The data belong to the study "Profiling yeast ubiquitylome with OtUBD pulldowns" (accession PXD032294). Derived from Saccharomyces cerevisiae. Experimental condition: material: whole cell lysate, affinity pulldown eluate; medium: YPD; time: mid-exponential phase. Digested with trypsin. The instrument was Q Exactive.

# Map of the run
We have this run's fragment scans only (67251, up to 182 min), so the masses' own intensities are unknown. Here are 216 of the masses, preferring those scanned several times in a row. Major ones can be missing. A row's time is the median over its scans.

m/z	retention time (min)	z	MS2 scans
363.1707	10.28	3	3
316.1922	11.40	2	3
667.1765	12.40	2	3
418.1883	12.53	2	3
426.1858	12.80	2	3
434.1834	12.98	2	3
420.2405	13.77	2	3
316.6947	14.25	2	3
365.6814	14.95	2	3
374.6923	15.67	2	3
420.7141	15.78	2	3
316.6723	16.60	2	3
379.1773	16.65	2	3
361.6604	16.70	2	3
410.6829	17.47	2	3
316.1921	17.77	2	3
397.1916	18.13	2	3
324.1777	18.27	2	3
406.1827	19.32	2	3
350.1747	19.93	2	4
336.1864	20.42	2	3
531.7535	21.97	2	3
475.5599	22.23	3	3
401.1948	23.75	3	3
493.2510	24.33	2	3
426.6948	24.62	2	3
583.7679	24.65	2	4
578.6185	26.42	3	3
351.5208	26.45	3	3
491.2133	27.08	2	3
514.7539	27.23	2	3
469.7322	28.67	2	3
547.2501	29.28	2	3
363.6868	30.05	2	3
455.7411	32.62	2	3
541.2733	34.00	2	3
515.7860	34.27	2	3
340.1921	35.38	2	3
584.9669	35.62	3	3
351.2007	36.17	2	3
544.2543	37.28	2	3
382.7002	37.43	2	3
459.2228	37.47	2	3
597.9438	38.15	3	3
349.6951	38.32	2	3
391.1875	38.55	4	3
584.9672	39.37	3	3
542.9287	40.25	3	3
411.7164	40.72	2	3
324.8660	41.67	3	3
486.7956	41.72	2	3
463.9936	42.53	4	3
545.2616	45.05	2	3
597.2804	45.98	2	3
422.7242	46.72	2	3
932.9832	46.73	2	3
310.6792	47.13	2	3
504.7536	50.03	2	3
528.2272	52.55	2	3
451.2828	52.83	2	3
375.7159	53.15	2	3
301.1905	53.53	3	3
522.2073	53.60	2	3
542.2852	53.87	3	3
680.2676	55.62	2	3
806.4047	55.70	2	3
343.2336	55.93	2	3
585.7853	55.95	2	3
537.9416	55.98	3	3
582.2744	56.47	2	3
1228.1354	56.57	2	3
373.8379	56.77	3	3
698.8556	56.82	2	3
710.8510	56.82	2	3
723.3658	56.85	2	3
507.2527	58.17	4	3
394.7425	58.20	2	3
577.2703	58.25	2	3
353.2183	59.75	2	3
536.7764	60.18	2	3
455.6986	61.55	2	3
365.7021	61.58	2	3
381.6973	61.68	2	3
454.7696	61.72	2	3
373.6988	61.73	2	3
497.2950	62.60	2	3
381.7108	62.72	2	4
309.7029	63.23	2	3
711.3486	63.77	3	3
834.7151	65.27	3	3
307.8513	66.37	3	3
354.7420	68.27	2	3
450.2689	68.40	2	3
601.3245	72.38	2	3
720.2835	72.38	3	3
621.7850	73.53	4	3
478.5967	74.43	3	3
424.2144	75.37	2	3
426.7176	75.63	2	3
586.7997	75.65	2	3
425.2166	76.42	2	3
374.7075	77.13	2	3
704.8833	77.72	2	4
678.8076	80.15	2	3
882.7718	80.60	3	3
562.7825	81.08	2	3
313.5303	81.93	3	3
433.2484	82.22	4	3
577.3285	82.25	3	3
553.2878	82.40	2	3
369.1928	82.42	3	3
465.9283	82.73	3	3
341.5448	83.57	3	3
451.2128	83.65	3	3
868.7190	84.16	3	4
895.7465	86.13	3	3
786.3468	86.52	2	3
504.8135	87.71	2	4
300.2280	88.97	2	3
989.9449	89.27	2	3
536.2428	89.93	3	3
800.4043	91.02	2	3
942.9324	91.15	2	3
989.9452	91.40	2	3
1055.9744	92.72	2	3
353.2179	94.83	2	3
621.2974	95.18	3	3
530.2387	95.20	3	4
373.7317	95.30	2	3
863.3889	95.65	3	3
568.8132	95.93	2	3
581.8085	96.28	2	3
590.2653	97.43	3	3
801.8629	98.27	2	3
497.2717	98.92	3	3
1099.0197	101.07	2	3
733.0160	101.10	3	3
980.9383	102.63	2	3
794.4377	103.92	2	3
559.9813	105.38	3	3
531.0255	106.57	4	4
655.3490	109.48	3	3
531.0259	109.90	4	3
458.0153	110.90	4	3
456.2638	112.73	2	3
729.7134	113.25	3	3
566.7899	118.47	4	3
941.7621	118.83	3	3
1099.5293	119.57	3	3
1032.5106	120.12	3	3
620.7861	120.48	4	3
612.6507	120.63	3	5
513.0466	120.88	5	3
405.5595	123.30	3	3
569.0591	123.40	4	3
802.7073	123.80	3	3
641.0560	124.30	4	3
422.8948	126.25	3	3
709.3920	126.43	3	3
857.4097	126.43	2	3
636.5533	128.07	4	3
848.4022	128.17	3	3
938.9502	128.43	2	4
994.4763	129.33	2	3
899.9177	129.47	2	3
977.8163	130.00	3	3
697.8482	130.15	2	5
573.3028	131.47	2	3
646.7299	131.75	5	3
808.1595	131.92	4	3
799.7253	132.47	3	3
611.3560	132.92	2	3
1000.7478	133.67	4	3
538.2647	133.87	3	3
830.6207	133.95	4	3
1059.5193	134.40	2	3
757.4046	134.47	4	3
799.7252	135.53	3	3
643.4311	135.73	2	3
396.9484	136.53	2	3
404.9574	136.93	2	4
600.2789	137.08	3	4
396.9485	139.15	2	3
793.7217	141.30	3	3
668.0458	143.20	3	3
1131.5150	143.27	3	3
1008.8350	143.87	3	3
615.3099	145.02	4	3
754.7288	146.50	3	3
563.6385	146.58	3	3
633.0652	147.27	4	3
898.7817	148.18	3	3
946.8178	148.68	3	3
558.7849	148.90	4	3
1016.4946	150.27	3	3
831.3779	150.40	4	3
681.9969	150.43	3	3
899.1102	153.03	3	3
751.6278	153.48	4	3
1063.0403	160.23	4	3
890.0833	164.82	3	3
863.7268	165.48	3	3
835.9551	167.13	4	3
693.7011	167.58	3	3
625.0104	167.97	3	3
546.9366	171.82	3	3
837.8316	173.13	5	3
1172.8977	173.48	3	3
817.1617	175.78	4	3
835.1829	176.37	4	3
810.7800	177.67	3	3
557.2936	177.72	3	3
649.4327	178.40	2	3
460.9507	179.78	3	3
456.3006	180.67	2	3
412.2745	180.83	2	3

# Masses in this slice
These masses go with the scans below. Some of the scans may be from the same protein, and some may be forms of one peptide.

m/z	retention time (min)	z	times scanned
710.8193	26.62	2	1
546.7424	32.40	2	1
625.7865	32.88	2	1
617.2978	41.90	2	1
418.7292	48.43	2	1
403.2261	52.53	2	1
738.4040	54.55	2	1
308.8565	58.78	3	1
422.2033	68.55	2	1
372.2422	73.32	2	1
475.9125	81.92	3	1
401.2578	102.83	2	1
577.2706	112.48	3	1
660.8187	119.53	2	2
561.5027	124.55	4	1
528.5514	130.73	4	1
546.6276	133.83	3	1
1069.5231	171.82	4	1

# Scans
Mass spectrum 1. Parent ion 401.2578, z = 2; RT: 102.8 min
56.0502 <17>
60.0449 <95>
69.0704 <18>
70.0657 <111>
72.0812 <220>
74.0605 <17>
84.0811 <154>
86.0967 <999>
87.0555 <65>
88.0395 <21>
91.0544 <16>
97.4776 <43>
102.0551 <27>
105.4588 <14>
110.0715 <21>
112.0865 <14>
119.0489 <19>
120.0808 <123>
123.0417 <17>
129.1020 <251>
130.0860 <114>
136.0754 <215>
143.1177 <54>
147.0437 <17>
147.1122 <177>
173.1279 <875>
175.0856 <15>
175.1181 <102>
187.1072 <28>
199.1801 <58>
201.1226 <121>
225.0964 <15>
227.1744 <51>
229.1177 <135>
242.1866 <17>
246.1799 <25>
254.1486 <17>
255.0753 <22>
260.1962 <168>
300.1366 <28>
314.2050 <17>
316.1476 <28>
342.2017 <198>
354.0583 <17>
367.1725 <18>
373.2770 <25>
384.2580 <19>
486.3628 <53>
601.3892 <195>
What each peak is: 86.0967 = L/I immonium | 173.1279 = a2 | 129.1020 = y1-H2O | 342.2017 = LDL internal | 601.3892 = y5 | 147.1122 = y1 | 260.1962 = y2 | 84.0811 = K-NH3 immonium | 229.1177 = LD internal | 201.1226 = b2 | 130.0860 = y1-NH3 | 60.0449 = a1 | 199.1801 = LI-CO internal | 486.3628 = y4 | 227.1744 = LI internal | 316.1476 = b3 | 373.2770 = y3 | 88.0395 = D immonium | 242.1866 = y2-H2O
Likeliest peptide: SLDLIIK
Estimated confidence: possible
Alternative assignments: SIDLIIK, unlikely; SLDIIIK, unlikely
The sequence fits with Ile and with Leu.
Protein: Protein kinase-like protein SCY1 (SCY1, P53009) (or a close relative)

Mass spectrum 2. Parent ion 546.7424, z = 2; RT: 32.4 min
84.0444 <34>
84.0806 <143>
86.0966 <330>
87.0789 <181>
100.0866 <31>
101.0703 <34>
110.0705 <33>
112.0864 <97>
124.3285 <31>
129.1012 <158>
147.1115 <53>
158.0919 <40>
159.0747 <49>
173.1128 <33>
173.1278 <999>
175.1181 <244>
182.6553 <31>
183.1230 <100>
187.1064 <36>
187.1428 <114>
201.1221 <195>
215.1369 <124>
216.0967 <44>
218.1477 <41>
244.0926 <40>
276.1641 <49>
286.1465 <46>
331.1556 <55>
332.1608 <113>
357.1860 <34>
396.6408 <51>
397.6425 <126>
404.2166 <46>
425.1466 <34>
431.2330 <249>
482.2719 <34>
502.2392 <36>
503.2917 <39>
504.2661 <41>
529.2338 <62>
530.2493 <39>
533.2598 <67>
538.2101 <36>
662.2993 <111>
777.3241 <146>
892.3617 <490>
What each peak is: 173.1278 = a2 | 892.3617 = y7 | 86.0966 = L/I immonium | 175.1181 = y1 | 201.1221 = b2 | 777.3241 = y6 | 662.2993 = y5 | 112.0864 = R-NH3 immonium | 533.2598 = y4 | 276.1641 = y2 | 404.2166 = y3 | 158.0919 = y1-NH3 | 101.0703 = Q immonium | 84.0444 = E-H2O immonium
Likeliest peptide: SLDDEEQTR
Estimated confidence: confident
Alternative assignments: -
Protein: Presequence protease, mitochondrial (CYM1, P32898)

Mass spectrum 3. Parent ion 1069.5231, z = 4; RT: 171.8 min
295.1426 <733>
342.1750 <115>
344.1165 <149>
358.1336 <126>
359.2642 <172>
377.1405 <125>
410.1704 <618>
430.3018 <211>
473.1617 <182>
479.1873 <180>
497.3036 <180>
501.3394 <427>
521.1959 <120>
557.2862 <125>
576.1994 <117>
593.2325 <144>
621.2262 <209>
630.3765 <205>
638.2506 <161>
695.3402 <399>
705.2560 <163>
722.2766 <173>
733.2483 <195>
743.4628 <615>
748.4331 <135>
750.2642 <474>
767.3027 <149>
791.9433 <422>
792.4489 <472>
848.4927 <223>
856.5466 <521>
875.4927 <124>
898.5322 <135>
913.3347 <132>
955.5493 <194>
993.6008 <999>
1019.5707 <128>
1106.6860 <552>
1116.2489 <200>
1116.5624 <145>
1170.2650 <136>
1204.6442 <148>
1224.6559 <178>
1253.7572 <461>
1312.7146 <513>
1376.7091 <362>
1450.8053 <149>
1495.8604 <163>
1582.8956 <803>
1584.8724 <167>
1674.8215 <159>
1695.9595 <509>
What each peak is: 993.6008 = y9 | 1582.8956 = y14 | 295.1426 = b2 | 410.1704 = b3 | 743.4628 = y7 | 1106.6860 = y10 | 856.5466 = y8 | 1695.9595 = y15 | 750.2642 = b6-NH3 | 792.4489 = y14 2+ M+1 | 1253.7572 = y11 | 501.3394 = y5 | 791.9433 = y14 2+ | 848.4927 = y15 2+ | 430.3018 = y4 | 621.2262 = b5-NH3 | 630.3765 = y6 | 473.1617 = DNNE internal | 497.3036 = y9 2+ | 359.2642 = y3 | 1495.8604 = y13 | 638.2506 = b5 | 344.1165 = DNN internal | 767.3027 = b6 | 1204.6442 = y21 2+ | 1170.2650 = y30 3+ | 748.4331 = y13 2+ | 913.3347 = b7-NH3 | 358.1336 = NNE internal | 521.1959 = NNEY internal | 342.1750 = QNV internal
Likeliest peptide: FFDNNEYSEEYDVSKEELQNVISNQFIHLLEAAIVK
Estimated confidence: probable
Alternative assignments: -
Protein: DNA-directed RNA polymerase I subunit RPA190 (RPA190, P10964)

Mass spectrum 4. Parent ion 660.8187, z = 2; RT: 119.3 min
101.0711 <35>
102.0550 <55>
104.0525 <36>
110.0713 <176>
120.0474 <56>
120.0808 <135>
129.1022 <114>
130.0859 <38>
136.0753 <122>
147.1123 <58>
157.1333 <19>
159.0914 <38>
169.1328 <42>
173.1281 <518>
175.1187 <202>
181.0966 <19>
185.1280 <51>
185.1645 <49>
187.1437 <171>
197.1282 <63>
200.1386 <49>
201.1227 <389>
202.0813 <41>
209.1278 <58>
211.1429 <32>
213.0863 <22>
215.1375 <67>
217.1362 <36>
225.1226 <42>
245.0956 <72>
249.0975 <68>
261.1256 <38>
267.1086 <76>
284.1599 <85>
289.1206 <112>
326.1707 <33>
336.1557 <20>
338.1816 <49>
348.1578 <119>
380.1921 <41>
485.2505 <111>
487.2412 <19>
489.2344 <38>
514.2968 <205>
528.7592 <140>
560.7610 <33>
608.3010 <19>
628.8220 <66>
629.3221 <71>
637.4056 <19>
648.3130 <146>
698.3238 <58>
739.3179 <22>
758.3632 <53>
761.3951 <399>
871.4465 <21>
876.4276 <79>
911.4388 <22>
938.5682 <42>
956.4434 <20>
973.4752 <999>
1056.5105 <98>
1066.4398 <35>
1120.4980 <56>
What each peak is: 973.4752 = y7 | 173.1281 = a2 | 761.3951 = y5 | 201.1227 = b2 | 175.1187 = y1 | 648.3130 = y4 | 528.7592 = y8-CH4SO 2+ | 120.0808 = F immonium | 136.0753 = Y immonium | 348.1578 = b3 | 485.2505 = y3 | 1056.5105 = y8-CH4SO | 284.1599 = b3-CH4SO | 876.4276 = y6 | 245.0956 = M(+15.99)P internal | 629.3221 = precursor-CH4SO 2+ M+1 | 628.8220 = precursor-CH4SO 2+ | 338.1816 = y2 | 489.2344 = PDLY internal | 261.1256 = IM(+15.99) internal | 104.0525 = M immonium | 560.7610 = y8 2+ | 326.1707 = PDL internal | 213.0863 = PD internal | 956.4434 = y7-NH3 | 487.2412 = y7 2+ | 608.3010 = y9-H2O 2+
Likeliest peptide: SIM(+15.99)PDLYFYR
Estimated confidence: confident
Alternative assignments: -
Protein: Small ribosomal subunit protein uS2B (RPS0B, P46654) (or a close relative)

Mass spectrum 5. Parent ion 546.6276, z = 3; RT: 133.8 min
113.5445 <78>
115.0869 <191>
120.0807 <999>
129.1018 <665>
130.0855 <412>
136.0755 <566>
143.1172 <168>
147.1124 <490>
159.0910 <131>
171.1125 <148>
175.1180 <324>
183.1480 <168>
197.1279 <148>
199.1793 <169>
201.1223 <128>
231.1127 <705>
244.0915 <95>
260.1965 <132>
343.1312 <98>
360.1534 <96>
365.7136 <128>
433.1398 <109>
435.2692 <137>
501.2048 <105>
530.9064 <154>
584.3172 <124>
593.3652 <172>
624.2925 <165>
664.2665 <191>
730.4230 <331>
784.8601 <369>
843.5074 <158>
What each peak is: 120.0807 = F immonium | 129.1018 = y1-H2O | 136.0755 = Y immonium | 147.1124 = y1 | 130.0855 = y1-NH3 | 730.4230 = y6 | 664.2665 = b5-H2O | 593.3652 = y5 | 143.1172 = GI-CO internal | 624.2925 = b10-H2O 2+ | 843.5074 = y7 | 171.1125 = GI internal | 260.1965 = y2 | 365.7136 = y6 2+ | 501.2048 = b4-H2O | 244.0915 = EN internal
Likeliest peptide: QFENYLLHYGIIK
Estimated confidence: probable
Alternative assignments: -
Protein: Protein kinase-like protein SCY1 (SCY1, P53009)

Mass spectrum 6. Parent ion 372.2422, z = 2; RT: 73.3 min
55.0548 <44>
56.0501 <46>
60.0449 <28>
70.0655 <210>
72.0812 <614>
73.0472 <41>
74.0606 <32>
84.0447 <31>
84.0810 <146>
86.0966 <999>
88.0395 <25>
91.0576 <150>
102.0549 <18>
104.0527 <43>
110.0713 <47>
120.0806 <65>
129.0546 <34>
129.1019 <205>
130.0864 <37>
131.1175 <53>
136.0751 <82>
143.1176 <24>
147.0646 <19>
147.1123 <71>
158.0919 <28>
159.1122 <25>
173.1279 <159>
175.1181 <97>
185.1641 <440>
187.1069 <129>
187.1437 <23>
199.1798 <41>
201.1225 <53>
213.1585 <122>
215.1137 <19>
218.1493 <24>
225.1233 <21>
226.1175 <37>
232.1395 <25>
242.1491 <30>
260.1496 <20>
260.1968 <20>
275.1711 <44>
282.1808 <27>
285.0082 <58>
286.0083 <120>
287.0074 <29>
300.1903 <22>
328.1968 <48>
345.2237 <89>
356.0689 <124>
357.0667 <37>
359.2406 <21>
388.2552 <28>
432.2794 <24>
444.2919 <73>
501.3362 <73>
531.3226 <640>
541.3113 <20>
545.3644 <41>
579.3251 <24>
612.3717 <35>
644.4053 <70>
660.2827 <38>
What each peak is: 86.0966 = L/I immonium | 531.3226 = y5 | 72.0812 = V immonium | 185.1641 = a2 | 173.1279 = LS-CO internal | 187.1069 = SV internal | 213.1585 = b2 | 175.1181 = y1 | 345.2237 = y3 | 444.2919 = y4 | 644.4053 = y6 | 201.1225 = LS internal | 328.1968 = y3-NH3 | 158.0919 = y1-NH3 | 60.0449 = S immonium | 282.1808 = b3-H2O | 159.1122 = SV-CO internal | 232.1395 = y2 | 300.1903 = b3 | 215.1137 = y2-NH3
Likeliest peptide: VLSVLGR
Estimated confidence: confident
Alternative assignments: -
Protein: DNA-directed RNA polymerase I subunit RPA190 (RPA190, P10964)

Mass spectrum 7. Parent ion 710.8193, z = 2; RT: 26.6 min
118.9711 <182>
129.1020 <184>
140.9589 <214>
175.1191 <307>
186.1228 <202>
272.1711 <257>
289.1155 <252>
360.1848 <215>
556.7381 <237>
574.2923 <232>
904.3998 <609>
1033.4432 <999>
What each peak is: 1033.4432 = y9 | 904.3998 = y8 | 175.1191 = y1 | 272.1711 = y2 | 289.1155 = b3 | 574.2923 = y5
Likeliest peptide: SSNVEDNTSSQPR
Estimated confidence: confident
Alternative assignments: -
Protein: Protein SIP5 (SIP5, P40210)

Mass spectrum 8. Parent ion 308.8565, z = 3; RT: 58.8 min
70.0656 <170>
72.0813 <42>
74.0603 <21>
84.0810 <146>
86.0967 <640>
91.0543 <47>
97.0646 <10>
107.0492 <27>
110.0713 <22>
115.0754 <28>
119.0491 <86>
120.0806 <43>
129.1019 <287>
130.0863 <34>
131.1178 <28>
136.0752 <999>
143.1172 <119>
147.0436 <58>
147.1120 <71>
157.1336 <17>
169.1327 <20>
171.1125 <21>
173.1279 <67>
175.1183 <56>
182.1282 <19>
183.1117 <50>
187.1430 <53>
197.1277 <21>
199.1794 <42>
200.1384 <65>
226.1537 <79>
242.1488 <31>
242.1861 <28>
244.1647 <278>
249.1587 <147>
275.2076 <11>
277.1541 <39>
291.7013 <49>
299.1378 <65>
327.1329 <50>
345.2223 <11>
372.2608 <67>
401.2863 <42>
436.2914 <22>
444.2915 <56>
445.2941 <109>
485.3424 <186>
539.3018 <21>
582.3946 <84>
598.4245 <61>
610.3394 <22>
What each peak is: 136.0752 = Y immonium | 86.0967 = L/I immonium | 129.1019 = y1-H2O | 244.1647 = y2 | 485.3424 = y4 | 70.0656 = P immonium | 249.1587 = YL-CO internal | 84.0810 = K-NH3 immonium | 226.1537 = y2-H2O | 147.1120 = y1 | 372.2608 = y3 | 299.1378 = a2 | 598.4245 = y5 | 327.1329 = b2 | 277.1541 = YL internal | 130.0863 = y1-NH3 | 242.1861 = IK internal | 74.0603 = y1 2+
Likeliest peptide: YYLIKPK
Estimated confidence: probable
Alternative assignments: YYLLKPK, unlikely
The sequence fits with Ile and with Leu.
Protein: Mitochondrial import inner membrane translocase subunit TIM21 (TIM21, P53220) (or a close relative)

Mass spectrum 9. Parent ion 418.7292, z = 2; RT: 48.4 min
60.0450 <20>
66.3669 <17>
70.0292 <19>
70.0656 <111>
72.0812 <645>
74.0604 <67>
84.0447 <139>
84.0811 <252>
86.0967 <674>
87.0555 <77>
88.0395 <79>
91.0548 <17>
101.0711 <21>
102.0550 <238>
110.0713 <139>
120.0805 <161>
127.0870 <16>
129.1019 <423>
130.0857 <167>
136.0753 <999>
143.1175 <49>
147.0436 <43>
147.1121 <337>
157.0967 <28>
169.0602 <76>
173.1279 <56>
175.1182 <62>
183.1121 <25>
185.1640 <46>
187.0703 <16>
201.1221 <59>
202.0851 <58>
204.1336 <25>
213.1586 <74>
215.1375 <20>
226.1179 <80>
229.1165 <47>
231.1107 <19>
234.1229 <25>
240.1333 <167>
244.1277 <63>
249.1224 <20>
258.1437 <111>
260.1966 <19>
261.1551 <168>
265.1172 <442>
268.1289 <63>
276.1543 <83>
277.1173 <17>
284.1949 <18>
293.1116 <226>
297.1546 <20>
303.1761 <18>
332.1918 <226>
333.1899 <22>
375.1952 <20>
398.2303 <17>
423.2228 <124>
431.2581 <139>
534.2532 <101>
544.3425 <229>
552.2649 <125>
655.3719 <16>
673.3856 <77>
What each peak is: 136.0753 = Y immonium | 86.0967 = L/I immonium | 72.0812 = V immonium | 265.1172 = a2 | 129.1019 = y1-H2O | 147.1121 = y1 | 84.0811 = K-NH3 immonium | 102.0550 = E immonium | 544.3425 = y5 | 332.1918 = y3 | 293.1116 = b2 | 261.1551 = y2 | 130.0857 = y1-NH3 | 431.2581 = y4 | 84.0447 = E-H2O immonium | 673.3856 = y6 | 87.0555 = N immonium | 213.1586 = LV internal | 244.1277 = y2-NH3 | 185.1640 = LV-CO internal | 284.1949 = LVA internal | 655.3719 = y6-H2O
Likeliest peptide: YELVANK
Estimated confidence: confident
Alternative assignments: -
Protein: Ribosome-associated complex subunit SSZ1 (SSZ1, P38788)

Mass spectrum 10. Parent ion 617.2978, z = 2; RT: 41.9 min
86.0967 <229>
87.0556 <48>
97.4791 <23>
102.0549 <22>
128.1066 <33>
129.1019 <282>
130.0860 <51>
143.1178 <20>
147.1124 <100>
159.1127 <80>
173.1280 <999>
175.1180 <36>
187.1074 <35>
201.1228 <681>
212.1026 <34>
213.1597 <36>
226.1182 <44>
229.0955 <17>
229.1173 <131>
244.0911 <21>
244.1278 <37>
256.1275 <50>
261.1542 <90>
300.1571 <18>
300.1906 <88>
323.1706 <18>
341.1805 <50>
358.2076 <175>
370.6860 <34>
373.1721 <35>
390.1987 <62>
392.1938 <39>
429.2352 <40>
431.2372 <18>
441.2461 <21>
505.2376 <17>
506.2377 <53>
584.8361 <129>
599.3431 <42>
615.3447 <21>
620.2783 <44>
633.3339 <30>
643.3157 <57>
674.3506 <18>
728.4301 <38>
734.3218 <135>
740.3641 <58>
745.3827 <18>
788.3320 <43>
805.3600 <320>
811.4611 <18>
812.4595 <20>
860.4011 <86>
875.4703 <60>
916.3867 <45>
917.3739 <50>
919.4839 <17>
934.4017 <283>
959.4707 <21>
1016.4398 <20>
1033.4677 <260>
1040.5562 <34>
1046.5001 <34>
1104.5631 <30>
What each peak is: 173.1280 = a2 | 201.1228 = b2 | 805.3600 = y7 | 934.4017 = y8 | 129.1019 = y1-H2O | 1033.4677 = y9 | 86.0967 = L/I immonium | 734.3218 = y6 | 229.1173 = VE internal | 147.1124 = y1 | 261.1542 = y2 | 300.1906 = b3 | 506.2377 = y4 | 130.0860 = y1-NH3 | 917.3739 = y8-NH3 | 87.0556 = N immonium | 916.3867 = y8-H2O | 620.2783 = y5 | 788.3320 = y7-NH3 | 429.2352 = b4 | 392.1938 = y3 | 244.1278 = y2-NH3 | 213.1597 = IV internal | 102.0549 = E immonium | 1016.4398 = y9-NH3 | 300.1571 = VEA internal
Likeliest peptide: SIVEANNNMNK
Estimated confidence: confident
Alternative assignments: -
Protein: DNA-directed RNA polymerase I subunit RPA190 (RPA190, P10964)
Looks chimeric with: KGQSTLLM(+15.99)PNK [z=2] - 358.2076 = y3 | 615.3447 = b6 | 728.4301 = b7 | 919.4839 = y8 | 1104.5631 = y10

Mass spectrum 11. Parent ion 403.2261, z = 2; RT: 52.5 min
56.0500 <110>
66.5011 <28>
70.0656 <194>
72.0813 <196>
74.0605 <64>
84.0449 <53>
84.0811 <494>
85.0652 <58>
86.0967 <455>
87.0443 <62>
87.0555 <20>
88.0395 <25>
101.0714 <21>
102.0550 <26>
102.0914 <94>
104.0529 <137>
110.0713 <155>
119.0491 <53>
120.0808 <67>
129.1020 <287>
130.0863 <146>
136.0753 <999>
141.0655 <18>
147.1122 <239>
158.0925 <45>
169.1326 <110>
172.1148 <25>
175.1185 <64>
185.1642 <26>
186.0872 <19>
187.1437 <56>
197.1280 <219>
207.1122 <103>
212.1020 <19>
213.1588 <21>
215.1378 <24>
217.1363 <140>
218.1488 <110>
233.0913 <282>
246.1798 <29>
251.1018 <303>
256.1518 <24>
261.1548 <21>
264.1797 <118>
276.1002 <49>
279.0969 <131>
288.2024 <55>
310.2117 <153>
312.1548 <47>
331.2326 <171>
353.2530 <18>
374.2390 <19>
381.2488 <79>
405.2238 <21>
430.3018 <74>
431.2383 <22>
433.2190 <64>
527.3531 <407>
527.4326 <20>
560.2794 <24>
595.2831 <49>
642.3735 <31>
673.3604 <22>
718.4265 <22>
What each peak is: 136.0753 = Y immonium | 84.0811 = K-NH3 immonium | 86.0967 = L/I immonium | 527.3531 = y5 | 251.1018 = a2 | 129.1020 = y1-H2O | 147.1122 = y1 | 197.1280 = PV internal | 72.0813 = V immonium | 70.0656 = P immonium | 331.2326 = y3 | 310.2117 = PVL internal | 130.0863 = y1-NH3 | 279.0969 = b2 | 264.1797 = y5 2+ | 218.1488 = y2 | 169.1326 = PV-CO internal | 381.2488 = PVLA internal | 430.3018 = y4 | 312.1548 = DPV internal | 642.3735 = y6 | 185.1642 = VL-CO internal | 88.0395 = D immonium | 213.1588 = VL internal
Likeliest peptide: YDPVLAK
Estimated confidence: confident
Alternative assignments: -
Protein: DNA-directed RNA polymerase I subunit RPA190 (RPA190, P10964)

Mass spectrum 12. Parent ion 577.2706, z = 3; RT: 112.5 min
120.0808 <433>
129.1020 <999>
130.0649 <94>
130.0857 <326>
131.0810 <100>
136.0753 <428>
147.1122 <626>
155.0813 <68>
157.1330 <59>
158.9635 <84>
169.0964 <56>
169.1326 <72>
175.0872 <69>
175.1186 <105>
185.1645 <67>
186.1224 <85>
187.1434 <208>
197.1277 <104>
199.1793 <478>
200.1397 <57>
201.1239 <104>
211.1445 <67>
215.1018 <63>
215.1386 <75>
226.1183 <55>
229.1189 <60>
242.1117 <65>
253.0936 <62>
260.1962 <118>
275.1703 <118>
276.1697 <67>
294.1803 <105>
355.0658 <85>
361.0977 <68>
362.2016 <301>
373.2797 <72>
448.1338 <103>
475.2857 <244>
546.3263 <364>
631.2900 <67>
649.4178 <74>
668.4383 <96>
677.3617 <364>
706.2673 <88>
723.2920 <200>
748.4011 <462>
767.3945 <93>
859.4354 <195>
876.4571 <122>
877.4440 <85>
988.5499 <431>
What each peak is: 129.1020 = y1-H2O | 147.1122 = y1 | 748.4011 = y8 | 120.0808 = F immonium | 546.3263 = y6 | 677.3617 = y7 | 130.0857 = y1-NH3 | 362.2016 = y4 | 475.2857 = y5 | 723.2920 = b6 | 859.4354 = y9-NH3 | 876.4571 = y9 | 275.1703 = y3 | 201.1239 = y2-NH3 | 706.2673 = b6-NH3 | 361.0977 = PC(+45.99)N internal | 276.1697 = b2 | 200.1397 = y2-H2O
Likeliest peptide: KFPC(+45.99)NSMQAMALSGAK
Estimated confidence: confident
Alternative assignments: -
Protein: DNA-directed RNA polymerase I subunit RPA190 (RPA190, P10964)

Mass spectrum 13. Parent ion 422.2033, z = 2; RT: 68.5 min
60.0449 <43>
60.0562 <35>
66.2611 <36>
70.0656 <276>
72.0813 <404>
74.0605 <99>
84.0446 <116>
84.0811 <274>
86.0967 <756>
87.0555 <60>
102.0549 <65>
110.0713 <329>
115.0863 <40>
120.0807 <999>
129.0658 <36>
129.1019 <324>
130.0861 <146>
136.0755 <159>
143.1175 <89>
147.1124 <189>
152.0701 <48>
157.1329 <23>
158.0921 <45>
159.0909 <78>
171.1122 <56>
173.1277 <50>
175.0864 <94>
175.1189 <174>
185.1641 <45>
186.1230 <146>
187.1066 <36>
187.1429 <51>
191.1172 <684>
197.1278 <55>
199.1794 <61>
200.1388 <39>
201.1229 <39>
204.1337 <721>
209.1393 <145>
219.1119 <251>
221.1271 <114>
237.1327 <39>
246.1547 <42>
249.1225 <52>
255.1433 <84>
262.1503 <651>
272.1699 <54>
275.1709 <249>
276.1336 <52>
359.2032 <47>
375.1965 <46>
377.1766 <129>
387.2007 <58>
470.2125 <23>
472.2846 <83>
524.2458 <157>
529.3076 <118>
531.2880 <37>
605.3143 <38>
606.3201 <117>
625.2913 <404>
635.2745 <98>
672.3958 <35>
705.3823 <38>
What each peak is: 120.0807 = F immonium | 191.1172 = a2 | 262.1503 = y2 | 625.2913 = y5 | 219.1119 = b2 | 175.1189 = y1 | 524.2458 = y4 | 377.1766 = y3 | 74.0605 = T immonium | 158.0921 = y1-NH3 | 60.0449 = S immonium
Likeliest peptide: AFTFDSR
Estimated confidence: confident
Alternative assignments: -
Protein: UPF0357 protein YCL012C (YCL012C, Q8J0M4)

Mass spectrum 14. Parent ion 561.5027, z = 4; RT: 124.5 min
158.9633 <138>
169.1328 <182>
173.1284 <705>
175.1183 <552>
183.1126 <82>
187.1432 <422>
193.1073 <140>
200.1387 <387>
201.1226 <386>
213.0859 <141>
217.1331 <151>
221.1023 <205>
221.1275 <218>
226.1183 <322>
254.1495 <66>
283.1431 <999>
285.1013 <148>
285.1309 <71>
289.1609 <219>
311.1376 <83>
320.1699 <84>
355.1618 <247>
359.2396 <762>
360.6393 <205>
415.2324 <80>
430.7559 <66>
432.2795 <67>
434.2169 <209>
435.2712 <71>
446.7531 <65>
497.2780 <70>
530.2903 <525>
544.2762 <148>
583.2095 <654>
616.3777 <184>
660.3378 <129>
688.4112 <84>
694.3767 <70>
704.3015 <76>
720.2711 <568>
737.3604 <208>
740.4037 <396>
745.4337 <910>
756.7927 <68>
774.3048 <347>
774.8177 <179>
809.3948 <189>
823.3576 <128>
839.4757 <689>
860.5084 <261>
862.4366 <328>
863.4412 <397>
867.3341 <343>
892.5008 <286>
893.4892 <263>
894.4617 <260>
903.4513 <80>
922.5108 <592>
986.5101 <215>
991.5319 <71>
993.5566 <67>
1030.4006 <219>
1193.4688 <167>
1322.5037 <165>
What each peak is: 283.1431 = a2 | 583.2095 = y5 | 720.2711 = y6 | 175.1183 = y1 | 774.3048 = y12 2+ | 867.3341 = y7 | 355.1618 = PQE internal | 1030.4006 = y8 | 434.2169 = y4 | 360.6393 = y6 2+ | 1193.4688 = y9 | 1322.5037 = y10 | 311.1376 = b2
Likeliest peptide: FYSGIKPQEYYFHC(+45.99)MAGR
Estimated confidence: confident
Alternative assignments: -
Protein: DNA-directed RNA polymerase I subunit RPA190 (RPA190, P10964)

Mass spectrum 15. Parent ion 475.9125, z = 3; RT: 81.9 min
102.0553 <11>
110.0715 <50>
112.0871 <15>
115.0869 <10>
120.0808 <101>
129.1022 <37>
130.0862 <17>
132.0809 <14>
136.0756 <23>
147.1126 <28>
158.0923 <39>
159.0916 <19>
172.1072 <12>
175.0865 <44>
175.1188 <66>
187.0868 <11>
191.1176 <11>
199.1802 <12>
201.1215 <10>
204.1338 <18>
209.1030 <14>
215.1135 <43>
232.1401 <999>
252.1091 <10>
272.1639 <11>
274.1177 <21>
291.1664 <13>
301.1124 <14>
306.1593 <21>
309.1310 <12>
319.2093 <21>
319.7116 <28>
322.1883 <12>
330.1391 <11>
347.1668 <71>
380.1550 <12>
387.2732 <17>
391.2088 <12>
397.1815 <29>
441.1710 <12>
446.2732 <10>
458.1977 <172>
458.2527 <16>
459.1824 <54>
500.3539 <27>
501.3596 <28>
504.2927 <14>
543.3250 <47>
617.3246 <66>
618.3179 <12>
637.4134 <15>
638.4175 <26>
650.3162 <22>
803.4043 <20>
What each peak is: 110.0715 = H immonium | 129.1022 = y1-H2O | 147.1126 = y1 | 130.0862 = y1-NH3 | 458.2527 = y4-H2O | 209.1030 = b2 | 504.2927 = b5-H2O | 391.2088 = b4-H2O | 322.1883 = b3 | 102.0553 = E immonium
Likeliest peptide: AHISLPDDTSLEK
Estimated confidence: probable
Alternative assignments: -
Protein: Putative mitochondrial cysteine synthase (MCY1, P53206)

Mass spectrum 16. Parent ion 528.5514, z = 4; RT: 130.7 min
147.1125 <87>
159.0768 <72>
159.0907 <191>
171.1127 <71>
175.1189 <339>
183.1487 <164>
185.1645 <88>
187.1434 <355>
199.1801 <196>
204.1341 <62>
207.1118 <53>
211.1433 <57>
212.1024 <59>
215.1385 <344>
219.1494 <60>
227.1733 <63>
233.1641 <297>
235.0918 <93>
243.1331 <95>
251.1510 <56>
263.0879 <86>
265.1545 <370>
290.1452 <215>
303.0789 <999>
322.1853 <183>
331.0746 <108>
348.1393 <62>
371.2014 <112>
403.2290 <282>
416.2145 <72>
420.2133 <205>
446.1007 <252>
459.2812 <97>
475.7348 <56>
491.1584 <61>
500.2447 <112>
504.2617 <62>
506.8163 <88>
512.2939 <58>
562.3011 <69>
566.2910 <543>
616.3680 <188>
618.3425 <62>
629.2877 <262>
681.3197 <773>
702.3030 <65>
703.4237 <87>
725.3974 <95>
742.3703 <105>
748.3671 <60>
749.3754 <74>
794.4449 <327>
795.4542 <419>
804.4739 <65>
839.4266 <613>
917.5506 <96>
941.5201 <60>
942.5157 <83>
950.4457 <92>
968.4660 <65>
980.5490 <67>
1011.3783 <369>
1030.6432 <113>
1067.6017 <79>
What each peak is: 839.4266 = y7 | 629.2877 = y5 | 420.2133 = y7 2+ | 1030.6432 = b9 | 500.2447 = y4 | 371.2014 = y3 | 742.3703 = y6 | 459.2812 = b8 2+ | 917.5506 = b8 | 506.8163 = b9-H2O 2+ | 147.1125 = y1 | 703.4237 = b6 | 968.4660 = y8 | 475.7348 = y8-H2O 2+
Likeliest peptide: LKHPNILTLIEPLEEHSK
Estimated confidence: confident
Alternative assignments: -
Protein: Protein kinase-like protein SCY1 (SCY1, P53009)

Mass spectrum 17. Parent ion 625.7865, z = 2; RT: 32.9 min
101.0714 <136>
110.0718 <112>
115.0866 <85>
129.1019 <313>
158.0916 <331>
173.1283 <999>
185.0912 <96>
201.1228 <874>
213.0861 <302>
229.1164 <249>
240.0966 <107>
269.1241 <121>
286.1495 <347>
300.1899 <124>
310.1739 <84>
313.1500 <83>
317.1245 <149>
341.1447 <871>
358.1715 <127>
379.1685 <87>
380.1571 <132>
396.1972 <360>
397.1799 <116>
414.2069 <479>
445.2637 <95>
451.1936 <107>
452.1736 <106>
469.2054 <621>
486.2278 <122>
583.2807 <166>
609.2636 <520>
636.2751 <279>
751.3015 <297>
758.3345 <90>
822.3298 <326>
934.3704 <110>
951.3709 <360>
Relative to scan 10, this peptide measures about 16.98 Da heavier. Shared peaks include scan 10's b2 and b3. Shifted by that mass: scan 10's y6 to 751.3015, y7 to 822.3298, y8 to 951.3709.
What each peak is: 173.1283 = a2 | 201.1228 = b2 | 951.3709 = y8 | 822.3298 = y7 | 129.1019 = y1-H2O | 751.3015 = y6 | 636.2751 = y5 | 300.1899 = b3 | 758.3345 = y7-CH4SO
Likeliest peptide: SIVEAN(+0.98)NNM(+15.99)NK
Estimated confidence: probable
Alternative assignments: -
Protein: DNA-directed RNA polymerase I subunit RPA190 (RPA190, P10964)

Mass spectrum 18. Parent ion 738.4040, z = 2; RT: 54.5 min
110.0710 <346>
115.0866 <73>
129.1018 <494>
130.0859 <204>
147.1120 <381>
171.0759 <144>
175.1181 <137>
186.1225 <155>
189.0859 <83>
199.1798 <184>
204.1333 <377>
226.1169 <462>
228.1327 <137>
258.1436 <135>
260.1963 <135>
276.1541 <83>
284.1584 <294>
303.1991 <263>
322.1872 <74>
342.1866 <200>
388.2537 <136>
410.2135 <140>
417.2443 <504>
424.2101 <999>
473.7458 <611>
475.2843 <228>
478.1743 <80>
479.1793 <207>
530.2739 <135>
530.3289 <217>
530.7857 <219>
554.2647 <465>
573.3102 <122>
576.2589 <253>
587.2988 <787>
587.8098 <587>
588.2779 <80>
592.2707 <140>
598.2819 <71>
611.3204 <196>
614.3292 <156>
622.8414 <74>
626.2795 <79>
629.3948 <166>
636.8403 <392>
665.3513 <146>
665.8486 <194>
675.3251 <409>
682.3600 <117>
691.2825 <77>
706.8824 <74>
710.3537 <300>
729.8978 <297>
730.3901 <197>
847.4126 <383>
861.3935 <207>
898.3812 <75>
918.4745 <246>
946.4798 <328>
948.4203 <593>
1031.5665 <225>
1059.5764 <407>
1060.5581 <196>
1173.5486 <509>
What each peak is: 424.2101 = b8 2+ | 473.7458 = b9 2+ | 417.2443 = y4 | 129.1018 = y1-H2O | 554.2647 = b5 | 636.8403 = b12 2+ | 847.4126 = b8 | 147.1120 = y1 | 204.1333 = y2 | 110.0710 = H immonium | 946.4798 = b9 | 710.3537 = b7 | 729.8978 = precursor-NH3 2+ | 303.1991 = y3 | 530.3289 = y5 | 130.0859 = y1-NH3 | 342.1866 = b3 | 665.8486 = b13 2+ M+1 | 629.3948 = y6 | 186.1225 = y2-H2O | 665.3513 = b13 2+ | 228.1327 = IN internal | 682.3600 = a7
Likeliest peptide: NARPDGVHVINVGK
Estimated confidence: confident
Alternative assignments: -
Protein: Small ribosomal subunit protein uS2B (RPS0B, P46654) (or a close relative)

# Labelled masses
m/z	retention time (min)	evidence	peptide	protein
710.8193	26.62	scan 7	SSNVEDNTSSQPR	SIP5
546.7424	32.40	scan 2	SLDDEEQTR	CYM1
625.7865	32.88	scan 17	SIVEAN(+0.98)NNM(+15.99)NK	RPA190
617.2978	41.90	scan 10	SIVEANNNMNK	RPA190
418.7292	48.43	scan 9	YELVANK	SSZ1
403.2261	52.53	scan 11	YDPVLAK	RPA190
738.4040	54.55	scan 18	NARPDGVHVINVGK	RPS0B (or a close relative)
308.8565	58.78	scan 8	YYLIKPK	TIM21 (or a close relative)
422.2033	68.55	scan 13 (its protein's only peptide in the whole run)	AFTFDSR	YCL012C (rests on one peptide)
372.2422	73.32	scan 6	VLSVLGR	RPA190
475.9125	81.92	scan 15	AHISLPDDTSLEK	MCY1
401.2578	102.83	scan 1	SLDLIIK (I or L uncertain)	SCY1 (or a close relative)
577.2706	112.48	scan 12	KFPC(+45.99)NSMQAMALSGAK	RPA190
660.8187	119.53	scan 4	SIM(+15.99)PDLYFYR	RPS0B (or a close relative)
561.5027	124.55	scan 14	FYSGIKPQEYYFHC(+45.99)MAGR	RPA190
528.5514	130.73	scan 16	LKHPNILTLIEPLEEHSK	SCY1
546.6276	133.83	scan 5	QFENYLLHYGIIK	SCY1
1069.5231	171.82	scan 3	FFDNNEYSEEYDVSKEELQNVISNQFIHLLEAAIVK	RPA190

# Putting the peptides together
- Scans 1, 5 and 16: 3 peptides of Protein kinase-like protein SCY1 (SCY1, P53009). These scans cover residues 54-66, 94-111 and 394-400 of its 804 residues. 1 of the peptides could also come from a close relative.
- Scans 3, 6, 10, 11, 12, 14 and 17: 6 peptides of DNA-directed RNA polymerase I subunit RPA190 (RPA190, P10964). These scans cover residues 809-815, 919-934, 986-1003, 1120-1126, 1296-1331 and 1431-1441 of its 1664 residues.
- Scans 4 and 18: 2 peptides of Small ribosomal subunit protein uS2B (RPS0B, P46654). These scans cover residues 39-52 and 196-205 of its 252 residues. Each could also come from a close relative.